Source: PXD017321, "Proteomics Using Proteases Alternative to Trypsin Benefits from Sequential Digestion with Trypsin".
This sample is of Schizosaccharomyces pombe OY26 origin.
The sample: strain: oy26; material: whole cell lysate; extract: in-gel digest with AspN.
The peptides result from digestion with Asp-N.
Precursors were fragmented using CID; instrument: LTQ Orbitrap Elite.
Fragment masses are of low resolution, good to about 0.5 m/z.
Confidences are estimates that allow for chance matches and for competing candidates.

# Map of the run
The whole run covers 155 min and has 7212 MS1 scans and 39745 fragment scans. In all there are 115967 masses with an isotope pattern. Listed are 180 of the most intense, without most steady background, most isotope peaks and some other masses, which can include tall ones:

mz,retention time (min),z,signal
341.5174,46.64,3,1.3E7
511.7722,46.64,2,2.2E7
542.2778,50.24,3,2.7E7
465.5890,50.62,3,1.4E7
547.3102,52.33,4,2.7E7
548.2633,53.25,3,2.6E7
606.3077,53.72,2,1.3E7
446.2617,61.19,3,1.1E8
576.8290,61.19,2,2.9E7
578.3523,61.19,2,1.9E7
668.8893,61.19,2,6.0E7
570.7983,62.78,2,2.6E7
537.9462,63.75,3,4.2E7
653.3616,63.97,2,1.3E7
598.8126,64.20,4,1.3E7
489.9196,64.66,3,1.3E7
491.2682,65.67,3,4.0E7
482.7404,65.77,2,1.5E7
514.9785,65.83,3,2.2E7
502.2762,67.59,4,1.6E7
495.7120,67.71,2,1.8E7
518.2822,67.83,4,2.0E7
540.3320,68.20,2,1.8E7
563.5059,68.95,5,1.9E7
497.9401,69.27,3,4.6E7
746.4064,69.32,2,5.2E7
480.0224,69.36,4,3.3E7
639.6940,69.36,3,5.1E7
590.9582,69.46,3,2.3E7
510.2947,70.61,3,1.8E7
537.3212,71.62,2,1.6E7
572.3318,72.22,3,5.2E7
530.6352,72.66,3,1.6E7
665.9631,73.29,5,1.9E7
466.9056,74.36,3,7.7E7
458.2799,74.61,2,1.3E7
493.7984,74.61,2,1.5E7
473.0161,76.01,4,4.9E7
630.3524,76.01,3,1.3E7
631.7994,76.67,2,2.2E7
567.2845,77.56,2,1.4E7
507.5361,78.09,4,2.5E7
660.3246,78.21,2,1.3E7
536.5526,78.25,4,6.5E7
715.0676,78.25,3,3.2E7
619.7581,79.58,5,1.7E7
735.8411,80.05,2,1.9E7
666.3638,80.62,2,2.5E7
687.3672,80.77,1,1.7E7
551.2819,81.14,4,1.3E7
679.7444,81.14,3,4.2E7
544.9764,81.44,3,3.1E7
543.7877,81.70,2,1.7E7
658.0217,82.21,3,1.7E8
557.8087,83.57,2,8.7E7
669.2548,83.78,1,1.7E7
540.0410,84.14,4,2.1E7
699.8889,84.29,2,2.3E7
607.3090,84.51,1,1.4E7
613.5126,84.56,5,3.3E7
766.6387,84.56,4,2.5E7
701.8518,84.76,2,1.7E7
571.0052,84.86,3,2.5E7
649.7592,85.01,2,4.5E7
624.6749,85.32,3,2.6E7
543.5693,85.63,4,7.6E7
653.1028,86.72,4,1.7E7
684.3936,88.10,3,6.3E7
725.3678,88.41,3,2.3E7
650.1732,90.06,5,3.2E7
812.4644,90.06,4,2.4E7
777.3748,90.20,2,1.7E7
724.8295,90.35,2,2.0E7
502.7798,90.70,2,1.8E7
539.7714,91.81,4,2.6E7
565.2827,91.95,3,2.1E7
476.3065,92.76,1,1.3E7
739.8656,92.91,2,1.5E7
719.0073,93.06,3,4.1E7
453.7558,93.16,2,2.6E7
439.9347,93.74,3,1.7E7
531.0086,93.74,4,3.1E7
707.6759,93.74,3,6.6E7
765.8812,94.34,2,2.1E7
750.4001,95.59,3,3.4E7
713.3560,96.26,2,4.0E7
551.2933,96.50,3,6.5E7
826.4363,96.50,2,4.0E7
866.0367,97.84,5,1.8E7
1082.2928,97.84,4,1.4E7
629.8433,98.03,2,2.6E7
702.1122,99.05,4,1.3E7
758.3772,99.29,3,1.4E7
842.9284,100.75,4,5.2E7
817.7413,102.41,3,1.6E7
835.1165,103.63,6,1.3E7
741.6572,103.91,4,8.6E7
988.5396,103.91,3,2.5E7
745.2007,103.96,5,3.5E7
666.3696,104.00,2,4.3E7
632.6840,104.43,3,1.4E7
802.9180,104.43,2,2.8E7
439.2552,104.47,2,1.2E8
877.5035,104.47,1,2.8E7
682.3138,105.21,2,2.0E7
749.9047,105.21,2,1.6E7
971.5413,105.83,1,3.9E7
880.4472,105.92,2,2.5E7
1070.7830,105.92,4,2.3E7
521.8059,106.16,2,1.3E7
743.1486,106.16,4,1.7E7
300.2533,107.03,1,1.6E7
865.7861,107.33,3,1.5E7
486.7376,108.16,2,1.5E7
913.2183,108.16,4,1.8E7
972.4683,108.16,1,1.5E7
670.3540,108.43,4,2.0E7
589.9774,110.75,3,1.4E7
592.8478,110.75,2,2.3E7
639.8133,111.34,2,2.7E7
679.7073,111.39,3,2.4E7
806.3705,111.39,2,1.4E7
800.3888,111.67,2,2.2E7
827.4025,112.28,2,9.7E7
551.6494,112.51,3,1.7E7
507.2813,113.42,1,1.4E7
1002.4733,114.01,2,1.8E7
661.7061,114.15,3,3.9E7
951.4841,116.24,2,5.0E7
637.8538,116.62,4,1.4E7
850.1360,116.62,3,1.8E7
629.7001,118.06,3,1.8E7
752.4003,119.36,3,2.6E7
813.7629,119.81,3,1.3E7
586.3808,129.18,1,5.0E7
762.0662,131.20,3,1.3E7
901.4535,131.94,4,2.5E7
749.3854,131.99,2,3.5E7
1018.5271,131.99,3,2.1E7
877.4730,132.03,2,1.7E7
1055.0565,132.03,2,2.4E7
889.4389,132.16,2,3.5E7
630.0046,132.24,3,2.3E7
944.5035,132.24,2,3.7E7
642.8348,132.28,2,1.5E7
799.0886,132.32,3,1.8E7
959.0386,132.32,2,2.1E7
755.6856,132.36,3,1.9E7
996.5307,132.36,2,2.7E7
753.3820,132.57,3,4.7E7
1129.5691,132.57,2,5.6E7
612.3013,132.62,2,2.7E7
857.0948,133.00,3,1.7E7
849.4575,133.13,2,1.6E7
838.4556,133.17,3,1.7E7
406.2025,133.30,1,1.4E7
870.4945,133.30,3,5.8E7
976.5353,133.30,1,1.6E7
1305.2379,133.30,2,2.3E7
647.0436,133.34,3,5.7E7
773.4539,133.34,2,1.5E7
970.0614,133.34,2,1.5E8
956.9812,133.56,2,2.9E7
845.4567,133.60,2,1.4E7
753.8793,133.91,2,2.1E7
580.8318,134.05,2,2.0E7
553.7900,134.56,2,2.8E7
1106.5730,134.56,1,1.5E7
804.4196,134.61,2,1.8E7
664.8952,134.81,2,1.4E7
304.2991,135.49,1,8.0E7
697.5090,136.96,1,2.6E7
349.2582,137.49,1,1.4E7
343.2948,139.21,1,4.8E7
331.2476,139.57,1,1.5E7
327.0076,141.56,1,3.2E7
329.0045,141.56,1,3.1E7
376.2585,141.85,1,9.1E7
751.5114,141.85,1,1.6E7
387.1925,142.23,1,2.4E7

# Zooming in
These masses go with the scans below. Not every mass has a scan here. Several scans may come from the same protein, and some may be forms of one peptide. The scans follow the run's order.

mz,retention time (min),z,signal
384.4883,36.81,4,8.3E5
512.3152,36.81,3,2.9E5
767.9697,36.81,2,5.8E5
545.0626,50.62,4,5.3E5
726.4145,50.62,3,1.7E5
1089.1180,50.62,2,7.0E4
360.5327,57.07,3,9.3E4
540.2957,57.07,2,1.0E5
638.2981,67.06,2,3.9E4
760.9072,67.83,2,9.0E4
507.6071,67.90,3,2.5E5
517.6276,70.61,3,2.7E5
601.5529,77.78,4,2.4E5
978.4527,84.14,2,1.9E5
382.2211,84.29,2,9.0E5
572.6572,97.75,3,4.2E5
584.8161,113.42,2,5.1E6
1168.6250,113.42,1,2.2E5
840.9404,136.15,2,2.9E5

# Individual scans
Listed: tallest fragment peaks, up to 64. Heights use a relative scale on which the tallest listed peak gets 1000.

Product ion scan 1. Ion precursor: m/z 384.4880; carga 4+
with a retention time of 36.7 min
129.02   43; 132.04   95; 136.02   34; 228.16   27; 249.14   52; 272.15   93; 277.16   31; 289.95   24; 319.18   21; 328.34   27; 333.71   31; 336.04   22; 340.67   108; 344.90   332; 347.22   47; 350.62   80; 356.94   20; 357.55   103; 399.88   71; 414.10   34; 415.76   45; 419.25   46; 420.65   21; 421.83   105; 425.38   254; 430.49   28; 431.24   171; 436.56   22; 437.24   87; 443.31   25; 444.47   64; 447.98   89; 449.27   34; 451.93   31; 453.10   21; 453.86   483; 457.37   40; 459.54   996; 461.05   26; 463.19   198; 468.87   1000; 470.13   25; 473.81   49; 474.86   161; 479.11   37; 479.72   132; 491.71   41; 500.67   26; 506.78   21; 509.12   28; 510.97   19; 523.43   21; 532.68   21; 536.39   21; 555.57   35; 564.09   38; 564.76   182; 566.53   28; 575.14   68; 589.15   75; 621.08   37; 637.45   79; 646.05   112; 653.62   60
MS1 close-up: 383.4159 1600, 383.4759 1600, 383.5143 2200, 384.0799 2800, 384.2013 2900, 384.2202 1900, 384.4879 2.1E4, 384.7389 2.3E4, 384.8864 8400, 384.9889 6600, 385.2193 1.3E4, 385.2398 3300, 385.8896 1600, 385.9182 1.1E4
Fragment annotation:
| m/z | ion |
|---|---|
| 132.04 | y1 |
| 136.02 | imm. Y |
| 228.16 | b2 |
| 350.62 | b6(2+) |
| 468.87 | b12(3+) |
| 536.39 | y4 |
| 564.76 | b10(2+) |
| 646.05 | b11(2+) |
Matches: {"VKKNTKVSNKYII": "99%"}
Protein: Large ribosomal subunit protein eL22 (rpl22, Q09668)

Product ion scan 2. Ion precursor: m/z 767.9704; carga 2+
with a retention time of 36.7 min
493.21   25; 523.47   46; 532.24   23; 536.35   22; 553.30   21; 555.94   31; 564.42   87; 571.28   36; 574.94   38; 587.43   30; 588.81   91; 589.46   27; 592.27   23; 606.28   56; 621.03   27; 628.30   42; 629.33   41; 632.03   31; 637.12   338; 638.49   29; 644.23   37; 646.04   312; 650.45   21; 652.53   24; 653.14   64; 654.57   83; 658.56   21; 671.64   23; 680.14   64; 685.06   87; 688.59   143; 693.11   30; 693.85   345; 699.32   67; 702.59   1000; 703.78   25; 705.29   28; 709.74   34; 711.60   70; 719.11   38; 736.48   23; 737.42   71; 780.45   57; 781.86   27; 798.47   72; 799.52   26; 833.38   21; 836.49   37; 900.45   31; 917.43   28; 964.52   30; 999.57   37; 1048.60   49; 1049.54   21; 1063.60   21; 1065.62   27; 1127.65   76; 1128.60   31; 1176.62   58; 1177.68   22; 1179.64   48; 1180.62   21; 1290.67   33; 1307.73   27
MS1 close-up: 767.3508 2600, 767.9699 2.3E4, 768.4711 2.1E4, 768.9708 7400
The same neutral mass as scan 1, in a different charge state and at about the same time. Recurring here: scan 1's b10(2+), b11(2+) and y4.
Fragment annotation:
| m/z | ion |
|---|---|
| 536.35 | y4 |
| 553.30 | b5-H2O |
| 564.42 | b10(2+) |
| 571.28 | b5 |
| 646.04 | b11(2+) |
| 650.45 | y5 |
| 654.57 | y11(2+) |
| 699.32 | b6 |
| 702.59 | b12(2+) |
| 737.42 | y6 |
| 780.45 | b7-H2O |
| 798.47 | b7 |
| 799.52 | b7 iso1 |
| 836.49 | y7 |
| 964.52 | y8 |
| 999.57 | b9 |
| 1048.60 | y9-NH3 |
| 1049.54 | y9-NH3 iso1 |
| 1065.62 | y9 |
| 1127.65 | b10 |
| 1128.60 | b10 iso1 |
| 1179.64 | y10 |
| 1180.62 | y10 iso1 |
| 1307.73 | y11 |
Matches: {"VKKNTKVSNKYII": "99%"}
Protein: Large ribosomal subunit protein eL22 (rpl22, Q09668)

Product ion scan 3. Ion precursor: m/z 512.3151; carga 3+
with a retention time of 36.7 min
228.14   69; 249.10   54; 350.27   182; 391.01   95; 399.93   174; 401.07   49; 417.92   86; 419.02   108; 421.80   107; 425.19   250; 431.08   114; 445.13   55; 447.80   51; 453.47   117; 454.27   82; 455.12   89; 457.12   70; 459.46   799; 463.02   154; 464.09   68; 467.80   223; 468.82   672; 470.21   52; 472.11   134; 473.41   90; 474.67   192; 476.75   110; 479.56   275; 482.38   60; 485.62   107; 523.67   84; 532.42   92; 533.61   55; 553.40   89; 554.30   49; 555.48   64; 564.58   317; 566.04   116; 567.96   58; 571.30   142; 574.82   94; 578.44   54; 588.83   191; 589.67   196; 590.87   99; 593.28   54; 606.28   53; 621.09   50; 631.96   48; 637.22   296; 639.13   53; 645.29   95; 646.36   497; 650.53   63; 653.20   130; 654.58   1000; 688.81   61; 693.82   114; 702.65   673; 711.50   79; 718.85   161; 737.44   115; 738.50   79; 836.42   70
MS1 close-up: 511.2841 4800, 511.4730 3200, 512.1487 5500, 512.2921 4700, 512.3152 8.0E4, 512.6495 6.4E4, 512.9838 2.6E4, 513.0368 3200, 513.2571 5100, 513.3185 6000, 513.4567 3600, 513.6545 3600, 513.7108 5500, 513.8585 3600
Same neutral mass as scan 1, at another charge and at about the same time. Shared peaks include scan 1's b2, b6(2+), b10(2+), b11(2+) and b12(3+).
Fragment annotation:
| m/z | ion |
|---|---|
| 228.14 | b2 |
| 350.27 | b6(2+) |
| 399.93 | b7(2+) |
| 419.02 | y7(2+) |
| 468.82 | b12(3+) |
| 470.21 | b4 |
| 479.56 | y12(3+) |
| 553.40 | b5-H2O |
| 564.58 | b10(2+) |
| 571.30 | b5 |
| 646.36 | b11(2+) |
| 650.53 | y5 |
| 654.58 | y11(2+) |
| 702.65 | b12(2+) |
| 718.85 | y12(2+) |
| 737.44 | y6 |
| 836.42 | y7 |
Matches: {"VKKNTKVSNKYII": "99%"}
Protein: Large ribosomal subunit protein eL22 (rpl22, Q09668)

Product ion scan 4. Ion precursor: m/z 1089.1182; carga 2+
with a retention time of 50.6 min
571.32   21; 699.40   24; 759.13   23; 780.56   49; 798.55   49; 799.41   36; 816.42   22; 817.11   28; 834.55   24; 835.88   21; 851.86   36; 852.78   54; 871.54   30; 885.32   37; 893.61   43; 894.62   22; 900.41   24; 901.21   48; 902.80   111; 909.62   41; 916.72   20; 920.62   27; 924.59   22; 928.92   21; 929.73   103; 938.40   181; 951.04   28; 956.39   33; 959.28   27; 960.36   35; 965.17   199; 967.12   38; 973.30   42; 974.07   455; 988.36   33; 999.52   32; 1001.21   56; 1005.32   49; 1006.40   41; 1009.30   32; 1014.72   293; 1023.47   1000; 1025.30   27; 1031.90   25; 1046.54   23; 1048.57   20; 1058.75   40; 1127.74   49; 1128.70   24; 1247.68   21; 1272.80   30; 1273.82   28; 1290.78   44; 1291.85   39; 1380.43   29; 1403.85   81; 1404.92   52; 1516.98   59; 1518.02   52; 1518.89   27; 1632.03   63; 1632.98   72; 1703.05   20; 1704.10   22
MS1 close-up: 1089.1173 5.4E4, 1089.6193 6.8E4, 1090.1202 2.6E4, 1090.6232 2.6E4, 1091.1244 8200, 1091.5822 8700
Relative to scan 2, this peptide measures about 642.30 Da heavier. The peaks in common include scan 2's b5, b6, b7 and b10. Shifted by that mass, divided by the ion's charge: that scan's b12(2+) to 1023.47 (b19(2+) here).
Fragment annotation:
| m/z | ion |
|---|---|
| 571.32 | b5 |
| 699.40 | b6 |
| 780.56 | b7-H2O |
| 798.55 | b7 |
| 902.80 | b16(2+) or y17-H2O(2+) |
| 938.40 | b17(2+) |
| 1023.47 | b19(2+) |
| 1127.74 | b10 |
| 1128.70 | b10 iso1 |
| 1272.80 | b11-H2O |
| 1290.78 | b11 |
| 1291.85 | b11 iso1 |
| 1403.85 | b12 |
| 1404.92 | b12 iso1 |
| 1516.98 | b13 |
| 1518.02 | b13 iso1 |
| 1632.03 | b14 |
| 1632.98 | b14 iso1 |
| 1703.05 | b15 |
| 1704.10 | b15 iso1 |
Matches: {"VKKNTKVSNKYIIDATAAVN": "99%"}
Protein: Large ribosomal subunit protein eL22 (rpl22, Q09668)

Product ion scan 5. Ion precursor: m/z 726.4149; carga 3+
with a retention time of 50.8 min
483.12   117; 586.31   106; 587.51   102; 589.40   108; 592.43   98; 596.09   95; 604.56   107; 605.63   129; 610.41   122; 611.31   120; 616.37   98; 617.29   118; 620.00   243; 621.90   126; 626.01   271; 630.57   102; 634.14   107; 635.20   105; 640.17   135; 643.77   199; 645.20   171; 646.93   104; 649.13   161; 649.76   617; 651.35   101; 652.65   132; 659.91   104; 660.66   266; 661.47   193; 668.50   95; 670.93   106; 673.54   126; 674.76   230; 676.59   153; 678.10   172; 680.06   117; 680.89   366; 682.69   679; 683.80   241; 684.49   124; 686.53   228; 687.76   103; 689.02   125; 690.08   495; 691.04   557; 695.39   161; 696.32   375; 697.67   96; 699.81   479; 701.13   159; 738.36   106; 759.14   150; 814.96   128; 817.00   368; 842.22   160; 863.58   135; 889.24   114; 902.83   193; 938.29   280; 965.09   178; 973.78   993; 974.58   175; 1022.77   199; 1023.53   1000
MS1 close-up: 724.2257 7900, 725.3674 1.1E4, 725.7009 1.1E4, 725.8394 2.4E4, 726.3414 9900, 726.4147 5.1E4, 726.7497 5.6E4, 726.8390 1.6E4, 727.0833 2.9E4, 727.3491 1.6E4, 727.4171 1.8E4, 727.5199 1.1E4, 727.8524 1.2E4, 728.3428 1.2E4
Fragment annotation:
| m/z | ion |
|---|---|
| 646.93 | y12(2+) |
| 649.76 | b18(3+) |
| 682.69 | b19(3+) |
| 690.08 | y13(2+) |
| 759.14 | b13(2+) |
| 938.29 | b17(2+) |
| 973.78 | b18(2+) |
| 1023.53 | b19(2+) |
Matches: {"VKKNTKVSNKYIIDATAAVN": "90%"}
Protein: Large ribosomal subunit protein eL22 (rpl22, Q09668)

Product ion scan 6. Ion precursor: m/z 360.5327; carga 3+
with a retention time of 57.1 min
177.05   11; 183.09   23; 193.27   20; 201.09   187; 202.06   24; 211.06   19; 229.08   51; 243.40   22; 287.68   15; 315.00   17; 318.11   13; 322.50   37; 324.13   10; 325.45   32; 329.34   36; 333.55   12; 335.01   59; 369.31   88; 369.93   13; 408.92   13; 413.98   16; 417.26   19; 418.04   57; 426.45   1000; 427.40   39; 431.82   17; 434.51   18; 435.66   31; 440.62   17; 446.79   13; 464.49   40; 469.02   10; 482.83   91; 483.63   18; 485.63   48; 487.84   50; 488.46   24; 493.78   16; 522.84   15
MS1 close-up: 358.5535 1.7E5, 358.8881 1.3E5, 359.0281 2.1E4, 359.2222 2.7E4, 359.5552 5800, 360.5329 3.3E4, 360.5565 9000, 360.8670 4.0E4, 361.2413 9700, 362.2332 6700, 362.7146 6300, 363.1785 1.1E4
Fragment annotation:
| m/z | ion |
|---|---|
| 229.08 | b2 |
| 369.31 | y6(2+) |
| 426.45 | y7(2+) |
| 482.83 | y8(2+) |
Matches: {"DLNYRKLTG": "98%"}
Protein: Damage-control phosphatase SPAC806.04c (SPAC806.04c, Q9UT55)

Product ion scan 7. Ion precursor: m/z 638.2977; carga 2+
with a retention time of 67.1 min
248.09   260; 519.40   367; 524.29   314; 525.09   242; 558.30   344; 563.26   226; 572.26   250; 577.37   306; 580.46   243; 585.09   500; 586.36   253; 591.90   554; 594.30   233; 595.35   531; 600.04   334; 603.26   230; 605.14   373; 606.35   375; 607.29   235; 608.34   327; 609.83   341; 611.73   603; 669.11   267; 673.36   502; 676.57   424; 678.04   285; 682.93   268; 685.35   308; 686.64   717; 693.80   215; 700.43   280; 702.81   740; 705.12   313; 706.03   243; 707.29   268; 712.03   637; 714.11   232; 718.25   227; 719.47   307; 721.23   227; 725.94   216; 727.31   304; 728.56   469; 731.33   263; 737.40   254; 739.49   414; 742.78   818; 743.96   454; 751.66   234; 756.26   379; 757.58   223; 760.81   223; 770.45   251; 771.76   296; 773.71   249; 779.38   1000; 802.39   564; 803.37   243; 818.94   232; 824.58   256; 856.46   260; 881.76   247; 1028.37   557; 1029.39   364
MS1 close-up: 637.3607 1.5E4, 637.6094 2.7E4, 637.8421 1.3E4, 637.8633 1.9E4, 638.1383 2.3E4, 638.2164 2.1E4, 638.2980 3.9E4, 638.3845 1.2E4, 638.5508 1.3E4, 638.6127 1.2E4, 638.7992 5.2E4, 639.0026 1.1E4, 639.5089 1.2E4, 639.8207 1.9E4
Fragment annotation:
| m/z | ion |
|---|---|
| 248.09 | y2 |
| 524.29 | y9(2+) |
| 558.30 | y5 |
| 603.26 | b5 |
| 673.36 | y6 |
| 718.25 | b6 |
| 802.39 | y7 |
| 803.37 | y7 iso1 |
| 1028.37 | b9 |
| 1029.39 | b9 iso1 |
Matches: {"DINMEDPNVKT": "99%"}
Protein: SWI/SNF and RSC complexes subunit arp9 (arp9, Q9UTQ7)

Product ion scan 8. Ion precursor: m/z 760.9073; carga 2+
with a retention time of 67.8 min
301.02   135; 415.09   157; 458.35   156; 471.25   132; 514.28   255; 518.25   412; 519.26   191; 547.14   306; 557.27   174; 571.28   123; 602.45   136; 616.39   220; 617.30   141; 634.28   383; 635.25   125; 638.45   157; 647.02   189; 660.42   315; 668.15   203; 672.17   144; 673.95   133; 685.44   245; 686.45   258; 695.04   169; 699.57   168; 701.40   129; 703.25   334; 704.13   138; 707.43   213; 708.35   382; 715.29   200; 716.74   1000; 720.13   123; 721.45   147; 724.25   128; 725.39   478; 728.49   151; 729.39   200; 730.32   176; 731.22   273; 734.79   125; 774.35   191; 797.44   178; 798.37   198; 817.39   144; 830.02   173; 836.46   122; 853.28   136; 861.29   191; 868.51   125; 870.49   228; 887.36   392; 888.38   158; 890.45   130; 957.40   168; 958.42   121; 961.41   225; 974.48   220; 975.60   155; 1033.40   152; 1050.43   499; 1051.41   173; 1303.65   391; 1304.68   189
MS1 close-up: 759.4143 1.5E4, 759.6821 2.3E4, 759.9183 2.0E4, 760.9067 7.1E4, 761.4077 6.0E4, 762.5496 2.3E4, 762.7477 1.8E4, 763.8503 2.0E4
Fragment annotation:
| m/z | ion |
|---|---|
| 471.25 | b4 |
| 547.14 | y5 |
| 616.39 | b5-H2O |
| 634.28 | b5 |
| 635.25 | b5 iso1 |
| 647.02 | y11(2+) |
| 660.42 | y6 |
| 703.25 | y12(2+) |
| 716.74 | b12(2+) |
| 729.39 | b6-H2O |
| 774.35 | y7 |
| 861.29 | b7 |
| 887.36 | y8 |
| 888.38 | y8 iso1 |
| 957.40 | b8-NH3 |
| 958.42 | b8-NH3 iso1 |
| 974.48 | b8 |
| 975.60 | b8 iso1 |
| 1050.43 | y9 |
| 1051.41 | y9 iso1 |
| 1303.65 | b11 |
| 1304.68 | b11 iso1 |
Matches: {"DINKYLNINSKQA": "99%"}
Protein: Uncharacterized protein C4C5.01 (SPAC4C5.01, O14165)

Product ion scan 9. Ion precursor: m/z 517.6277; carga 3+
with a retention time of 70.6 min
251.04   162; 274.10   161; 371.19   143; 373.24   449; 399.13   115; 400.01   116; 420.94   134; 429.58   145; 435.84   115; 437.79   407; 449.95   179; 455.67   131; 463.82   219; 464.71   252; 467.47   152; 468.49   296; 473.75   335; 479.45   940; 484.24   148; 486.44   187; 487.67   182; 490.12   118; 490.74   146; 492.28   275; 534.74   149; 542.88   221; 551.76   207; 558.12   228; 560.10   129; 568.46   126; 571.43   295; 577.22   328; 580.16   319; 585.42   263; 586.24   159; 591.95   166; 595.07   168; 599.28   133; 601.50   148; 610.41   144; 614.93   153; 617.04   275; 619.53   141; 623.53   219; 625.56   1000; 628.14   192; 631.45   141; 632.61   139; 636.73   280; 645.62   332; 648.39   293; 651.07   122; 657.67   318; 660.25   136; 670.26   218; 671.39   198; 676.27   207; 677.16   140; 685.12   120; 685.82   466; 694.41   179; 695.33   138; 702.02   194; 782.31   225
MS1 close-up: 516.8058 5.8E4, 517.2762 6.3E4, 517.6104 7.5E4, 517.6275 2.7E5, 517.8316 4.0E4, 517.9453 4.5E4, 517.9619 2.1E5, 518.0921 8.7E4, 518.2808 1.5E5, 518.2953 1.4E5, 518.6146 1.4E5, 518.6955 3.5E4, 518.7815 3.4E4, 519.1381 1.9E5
Fragment annotation:
| m/z | ion |
|---|---|
| 274.10 | a2 |
| 479.45 | b8(2+) or y12(3+) |
| 490.74 | y9(2+) |
| 625.56 | y11(2+) |
| 670.26 | b5 |
| 685.82 | b12(2+) |
| 782.31 | y7 |
Matches: {"DWLRVVSTKKGVY": "99%"}
Protein: Large ribosomal subunit protein eL22 (rpl22, Q09668)

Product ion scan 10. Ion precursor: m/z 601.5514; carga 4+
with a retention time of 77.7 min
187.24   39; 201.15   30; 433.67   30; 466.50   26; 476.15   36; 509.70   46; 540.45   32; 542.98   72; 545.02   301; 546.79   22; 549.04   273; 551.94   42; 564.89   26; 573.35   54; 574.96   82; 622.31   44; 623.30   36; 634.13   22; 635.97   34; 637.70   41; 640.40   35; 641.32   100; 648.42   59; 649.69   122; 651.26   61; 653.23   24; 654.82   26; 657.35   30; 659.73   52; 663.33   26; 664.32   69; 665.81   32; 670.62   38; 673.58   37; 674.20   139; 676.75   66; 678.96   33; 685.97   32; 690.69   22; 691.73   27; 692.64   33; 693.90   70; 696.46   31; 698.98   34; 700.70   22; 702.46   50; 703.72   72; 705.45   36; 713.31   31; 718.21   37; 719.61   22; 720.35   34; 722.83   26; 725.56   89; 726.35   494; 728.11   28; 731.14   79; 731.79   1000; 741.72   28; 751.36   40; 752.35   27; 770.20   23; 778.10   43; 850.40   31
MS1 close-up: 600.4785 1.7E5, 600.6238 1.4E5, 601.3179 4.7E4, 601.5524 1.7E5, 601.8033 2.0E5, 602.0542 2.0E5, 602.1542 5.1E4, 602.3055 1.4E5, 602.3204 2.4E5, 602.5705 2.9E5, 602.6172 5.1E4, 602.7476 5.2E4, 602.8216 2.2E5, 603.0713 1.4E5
Fragment annotation:
| m/z | ion |
|---|---|
| 622.31 | y5 |
| 751.36 | y6 |
| 850.40 | y7 |
Matches: {"DLPHWERTGKYAVVEFC(+57.02)PKA": "90%", "DKSGFVAVDQSTTQSTKFPNVF": "5%"}
Protein: Damage-control phosphatase SPAC806.04c (SPAC806.04c, Q9UT55)

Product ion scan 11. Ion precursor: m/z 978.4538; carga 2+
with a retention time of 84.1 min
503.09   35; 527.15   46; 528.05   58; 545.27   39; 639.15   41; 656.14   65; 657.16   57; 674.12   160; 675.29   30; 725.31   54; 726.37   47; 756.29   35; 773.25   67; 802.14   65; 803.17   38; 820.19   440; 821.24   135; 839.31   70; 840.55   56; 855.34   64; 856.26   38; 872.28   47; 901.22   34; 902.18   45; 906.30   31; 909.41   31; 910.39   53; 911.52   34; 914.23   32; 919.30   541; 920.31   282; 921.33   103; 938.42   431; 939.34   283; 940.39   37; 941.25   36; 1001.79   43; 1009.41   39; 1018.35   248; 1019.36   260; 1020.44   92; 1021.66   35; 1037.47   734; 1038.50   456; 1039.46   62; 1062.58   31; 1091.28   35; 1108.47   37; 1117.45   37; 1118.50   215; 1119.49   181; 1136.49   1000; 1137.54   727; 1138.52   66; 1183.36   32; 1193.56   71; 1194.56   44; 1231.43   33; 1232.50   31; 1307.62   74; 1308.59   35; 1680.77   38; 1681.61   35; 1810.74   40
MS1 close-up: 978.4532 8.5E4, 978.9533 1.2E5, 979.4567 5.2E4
Fragment annotation:
| m/z | ion |
|---|---|
| 545.27 | b4-NH3 |
| 725.31 | b5 |
| 802.14 | y7-H2O |
| 820.19 | y7 |
| 839.31 | b6 |
| 901.22 | y8-H2O |
| 902.18 | y8-NH3 |
| 910.39 | a7 |
| 919.30 | y8 |
| 938.42 | b7 |
| 939.34 | b7 iso1 |
| 1018.35 | y9 |
| 1019.36 | b8-H2O |
| 1037.47 | b8 |
| 1038.50 | b8 iso1 |
| 1117.45 | y10 |
| 1118.50 | b9-H2O |
| 1136.49 | b9 |
| 1137.54 | b9 iso1 |
| 1193.56 | b10 |
| 1194.56 | b10 iso1 |
| 1231.43 | y11 |
| 1232.50 | y11 iso1 |
| 1307.62 | b11 |
| 1308.59 | b11 iso1 |
| 1680.77 | b14 |
| 1681.61 | b14 iso1 |
Matches: {"ELRYYNVVVGNDEEEQ": "99%"}
Protein: Large ribosomal subunit protein eL22 (rpl22, Q09668)

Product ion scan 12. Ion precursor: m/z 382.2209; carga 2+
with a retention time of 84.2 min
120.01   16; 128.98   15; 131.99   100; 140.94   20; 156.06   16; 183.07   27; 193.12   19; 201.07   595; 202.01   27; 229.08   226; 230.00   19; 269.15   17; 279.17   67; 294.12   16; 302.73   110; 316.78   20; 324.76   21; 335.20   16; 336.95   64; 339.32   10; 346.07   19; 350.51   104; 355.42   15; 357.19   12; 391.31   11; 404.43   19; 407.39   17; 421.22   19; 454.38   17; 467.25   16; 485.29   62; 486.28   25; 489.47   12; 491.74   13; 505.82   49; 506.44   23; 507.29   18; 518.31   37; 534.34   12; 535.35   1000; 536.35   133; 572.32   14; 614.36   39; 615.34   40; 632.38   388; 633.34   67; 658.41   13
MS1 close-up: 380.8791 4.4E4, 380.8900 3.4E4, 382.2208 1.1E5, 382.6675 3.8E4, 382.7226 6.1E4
Fragment annotation:
| m/z | ion |
|---|---|
| 131.99 | y1 |
| 201.07 | a2 |
| 229.08 | b2 |
| 279.17 | y2 |
| 485.29 | b5 |
| 486.28 | b5 iso1 |
| 518.31 | y5-NH3 |
| 535.35 | y5 |
| 536.35 | y5 iso1 |
| 614.36 | b6-H2O |
| 615.34 | b6-NH3 |
| 632.38 | b6 |
Matches: {"LDKAGFI": "70%"}

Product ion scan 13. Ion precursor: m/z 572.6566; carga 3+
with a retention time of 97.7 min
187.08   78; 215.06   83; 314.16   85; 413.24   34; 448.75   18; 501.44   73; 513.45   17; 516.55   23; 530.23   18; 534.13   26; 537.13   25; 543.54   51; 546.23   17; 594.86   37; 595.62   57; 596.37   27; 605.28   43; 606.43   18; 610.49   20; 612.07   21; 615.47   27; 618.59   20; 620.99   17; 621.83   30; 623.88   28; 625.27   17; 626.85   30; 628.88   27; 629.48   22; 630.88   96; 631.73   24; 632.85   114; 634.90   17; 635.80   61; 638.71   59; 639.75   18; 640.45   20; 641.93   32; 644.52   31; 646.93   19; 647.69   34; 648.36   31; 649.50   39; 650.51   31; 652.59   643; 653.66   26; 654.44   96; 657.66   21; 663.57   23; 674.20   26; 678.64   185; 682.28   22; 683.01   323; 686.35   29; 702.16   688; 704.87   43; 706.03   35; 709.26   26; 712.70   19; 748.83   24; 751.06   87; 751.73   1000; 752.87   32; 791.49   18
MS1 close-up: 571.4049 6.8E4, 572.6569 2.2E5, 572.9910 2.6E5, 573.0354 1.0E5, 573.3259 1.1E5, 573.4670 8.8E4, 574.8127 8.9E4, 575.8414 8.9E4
Fragment annotation:
| m/z | ion |
|---|---|
| 187.08 | a2 |
| 215.06 | b2 |
| 314.16 | b3 |
| 413.24 | b4 |
| 623.88 | y11(2+) |
| 652.59 | y12(2+) |
| 702.16 | y13(2+) |
| 751.73 | y14(2+) |
Matches: {"DVVVGLPDGLYEKIAK": "90%"}
Protein: Damage-control phosphatase SPAC806.04c (SPAC806.04c, Q9UT55)

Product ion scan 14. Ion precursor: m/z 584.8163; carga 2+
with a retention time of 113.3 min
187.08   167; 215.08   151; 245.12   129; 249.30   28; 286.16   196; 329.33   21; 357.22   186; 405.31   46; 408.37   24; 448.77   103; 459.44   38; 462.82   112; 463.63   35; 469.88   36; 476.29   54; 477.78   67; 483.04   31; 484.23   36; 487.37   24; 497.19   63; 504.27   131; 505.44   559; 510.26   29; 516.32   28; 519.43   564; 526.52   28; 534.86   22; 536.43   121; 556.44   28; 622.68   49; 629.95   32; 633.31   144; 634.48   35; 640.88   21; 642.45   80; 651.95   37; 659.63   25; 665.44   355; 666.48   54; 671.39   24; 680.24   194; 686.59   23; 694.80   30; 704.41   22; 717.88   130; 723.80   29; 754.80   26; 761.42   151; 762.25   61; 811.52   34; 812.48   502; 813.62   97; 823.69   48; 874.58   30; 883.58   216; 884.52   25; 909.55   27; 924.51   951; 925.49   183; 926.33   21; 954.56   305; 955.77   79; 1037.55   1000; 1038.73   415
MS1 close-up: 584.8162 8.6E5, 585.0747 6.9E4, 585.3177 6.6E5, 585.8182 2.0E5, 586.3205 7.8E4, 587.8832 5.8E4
Fragment annotation:
| m/z | ion |
|---|---|
| 187.08 | a2 |
| 215.08 | b2 |
| 245.12 | y2 |
| 286.16 | b3 |
| 357.22 | b4 |
| 408.37 | y3 |
| 462.82 | b8(2+) |
| 476.29 | a5 |
| 477.78 | y8(2+) |
| 504.27 | b5 |
| 519.43 | b9(2+) |
| 536.43 | y4 |
| 633.31 | b6 |
| 634.48 | b6 iso1 |
| 665.44 | y5 |
| 666.48 | y5 iso1 |
| 761.42 | b7 |
| 762.25 | b7 iso1 |
| 812.48 | y6 |
| 813.62 | y6 iso1 |
| 883.58 | y7 |
| 884.52 | y7 iso1 |
| 924.51 | b8 |
| 925.49 | b8 iso1 |
| 954.56 | y8 |
| 1037.55 | b9 |
| 1038.73 | b9 iso1 |
Matches: {"DVAAFEKYLI": "99%"}
Protein: Large ribosomal subunit protein eL22 (rpl22, Q09668)

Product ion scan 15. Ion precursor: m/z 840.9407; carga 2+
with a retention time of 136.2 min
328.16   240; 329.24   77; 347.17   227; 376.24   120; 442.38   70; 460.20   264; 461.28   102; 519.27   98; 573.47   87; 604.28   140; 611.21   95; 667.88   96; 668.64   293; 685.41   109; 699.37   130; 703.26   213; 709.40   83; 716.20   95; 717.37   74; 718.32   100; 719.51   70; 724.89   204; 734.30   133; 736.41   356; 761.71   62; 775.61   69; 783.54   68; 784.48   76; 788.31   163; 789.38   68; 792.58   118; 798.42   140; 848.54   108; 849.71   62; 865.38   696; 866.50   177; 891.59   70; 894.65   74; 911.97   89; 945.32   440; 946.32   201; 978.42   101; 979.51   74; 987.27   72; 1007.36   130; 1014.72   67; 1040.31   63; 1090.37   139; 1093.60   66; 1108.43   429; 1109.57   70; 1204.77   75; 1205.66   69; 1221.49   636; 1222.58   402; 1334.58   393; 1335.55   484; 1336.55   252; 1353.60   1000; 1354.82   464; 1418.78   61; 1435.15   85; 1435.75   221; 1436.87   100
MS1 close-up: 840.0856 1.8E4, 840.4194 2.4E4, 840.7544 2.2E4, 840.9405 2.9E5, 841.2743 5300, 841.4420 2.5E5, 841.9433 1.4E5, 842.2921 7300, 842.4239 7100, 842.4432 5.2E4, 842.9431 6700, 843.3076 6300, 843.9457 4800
Fragment annotation:
| m/z | ion |
|---|---|
| 328.16 | b3 |
| 347.17 | y3 |
| 460.20 | y4 |
| 461.28 | y4 iso1 |
| 573.47 | y5 |
| 703.26 | b6 |
| 718.32 | y6-H2O |
| 736.41 | y6 |
| 788.31 | a7 |
| 798.42 | b7-H2O |
| 865.38 | y7 |
| 866.50 | y7 iso1 |
| 945.32 | b8 |
| 946.32 | b8 iso1 |
| 978.42 | y8 |
| 979.51 | y8 iso1 |
| 1090.37 | b9-H2O |
| 1093.60 | y9 |
| 1108.43 | b9 |
| 1109.57 | b9 iso1 |
| 1221.49 | b10 |
| 1222.58 | b10 iso1 |
| 1334.58 | b11 |
| 1353.60 | y11 |
| 1435.75 | b12 |
| 1436.87 | b12 iso1 |
Matches: {"DVLPYDIEYLLTNL": "99%"}
Protein: Damage-control phosphatase SPAC806.04c (SPAC806.04c, Q9UT55)

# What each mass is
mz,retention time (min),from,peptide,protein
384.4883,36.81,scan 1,VKKNTKVSNKYII,rpl22
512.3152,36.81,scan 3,VKKNTKVSNKYII,rpl22
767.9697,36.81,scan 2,VKKNTKVSNKYII,rpl22
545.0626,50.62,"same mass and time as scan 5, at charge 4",VKKNTKVSNKYIIDATAAVN,rpl22
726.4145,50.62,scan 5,VKKNTKVSNKYIIDATAAVN,rpl22
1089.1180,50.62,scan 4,VKKNTKVSNKYIIDATAAVN,rpl22
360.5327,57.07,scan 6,DLNYRKLTG,SPAC806.04c
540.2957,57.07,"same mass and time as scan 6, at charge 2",DLNYRKLTG,SPAC806.04c
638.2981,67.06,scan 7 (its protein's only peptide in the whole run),DINMEDPNVKT,arp9 (rests on one peptide)
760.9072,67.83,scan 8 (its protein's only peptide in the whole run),DINKYLNINSKQA,SPAC4C5.01 (rests on one peptide)
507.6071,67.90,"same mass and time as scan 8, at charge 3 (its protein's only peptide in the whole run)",DINKYLNINSKQA,SPAC4C5.01 (rests on one peptide)
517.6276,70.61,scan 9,DWLRVVSTKKGVY,rpl22
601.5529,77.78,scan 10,DLPHWERTGKYAVVEFC(+57.02)PKA,SPAC806.04c
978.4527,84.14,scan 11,ELRYYNVVVGNDEEEQ,rpl22
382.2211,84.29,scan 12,LDKAGFI (uncertain),-
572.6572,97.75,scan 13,DVVVGLPDGLYEKIAK,SPAC806.04c
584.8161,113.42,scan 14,DVAAFEKYLI,rpl22
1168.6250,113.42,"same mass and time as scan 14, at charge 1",DVAAFEKYLI,rpl22
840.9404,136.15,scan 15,DVLPYDIEYLLTNL,SPAC806.04c

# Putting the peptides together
- Scans 1, 2, 3, 4, 5, 9, 11 and 14: 5 peptides of Large ribosomal subunit protein eL22 (rpl22, Q09668). These scans cover residues 2-21, 26-35 and 89-117 of its 117 residues.
- Scans 6, 10, 13 and 15: 4 peptides of Damage-control phosphatase SPAC806.04c (SPAC806.04c, Q9UT55). These scans cover residues 286-299, 363-371 and 403-438 of its 438 residues.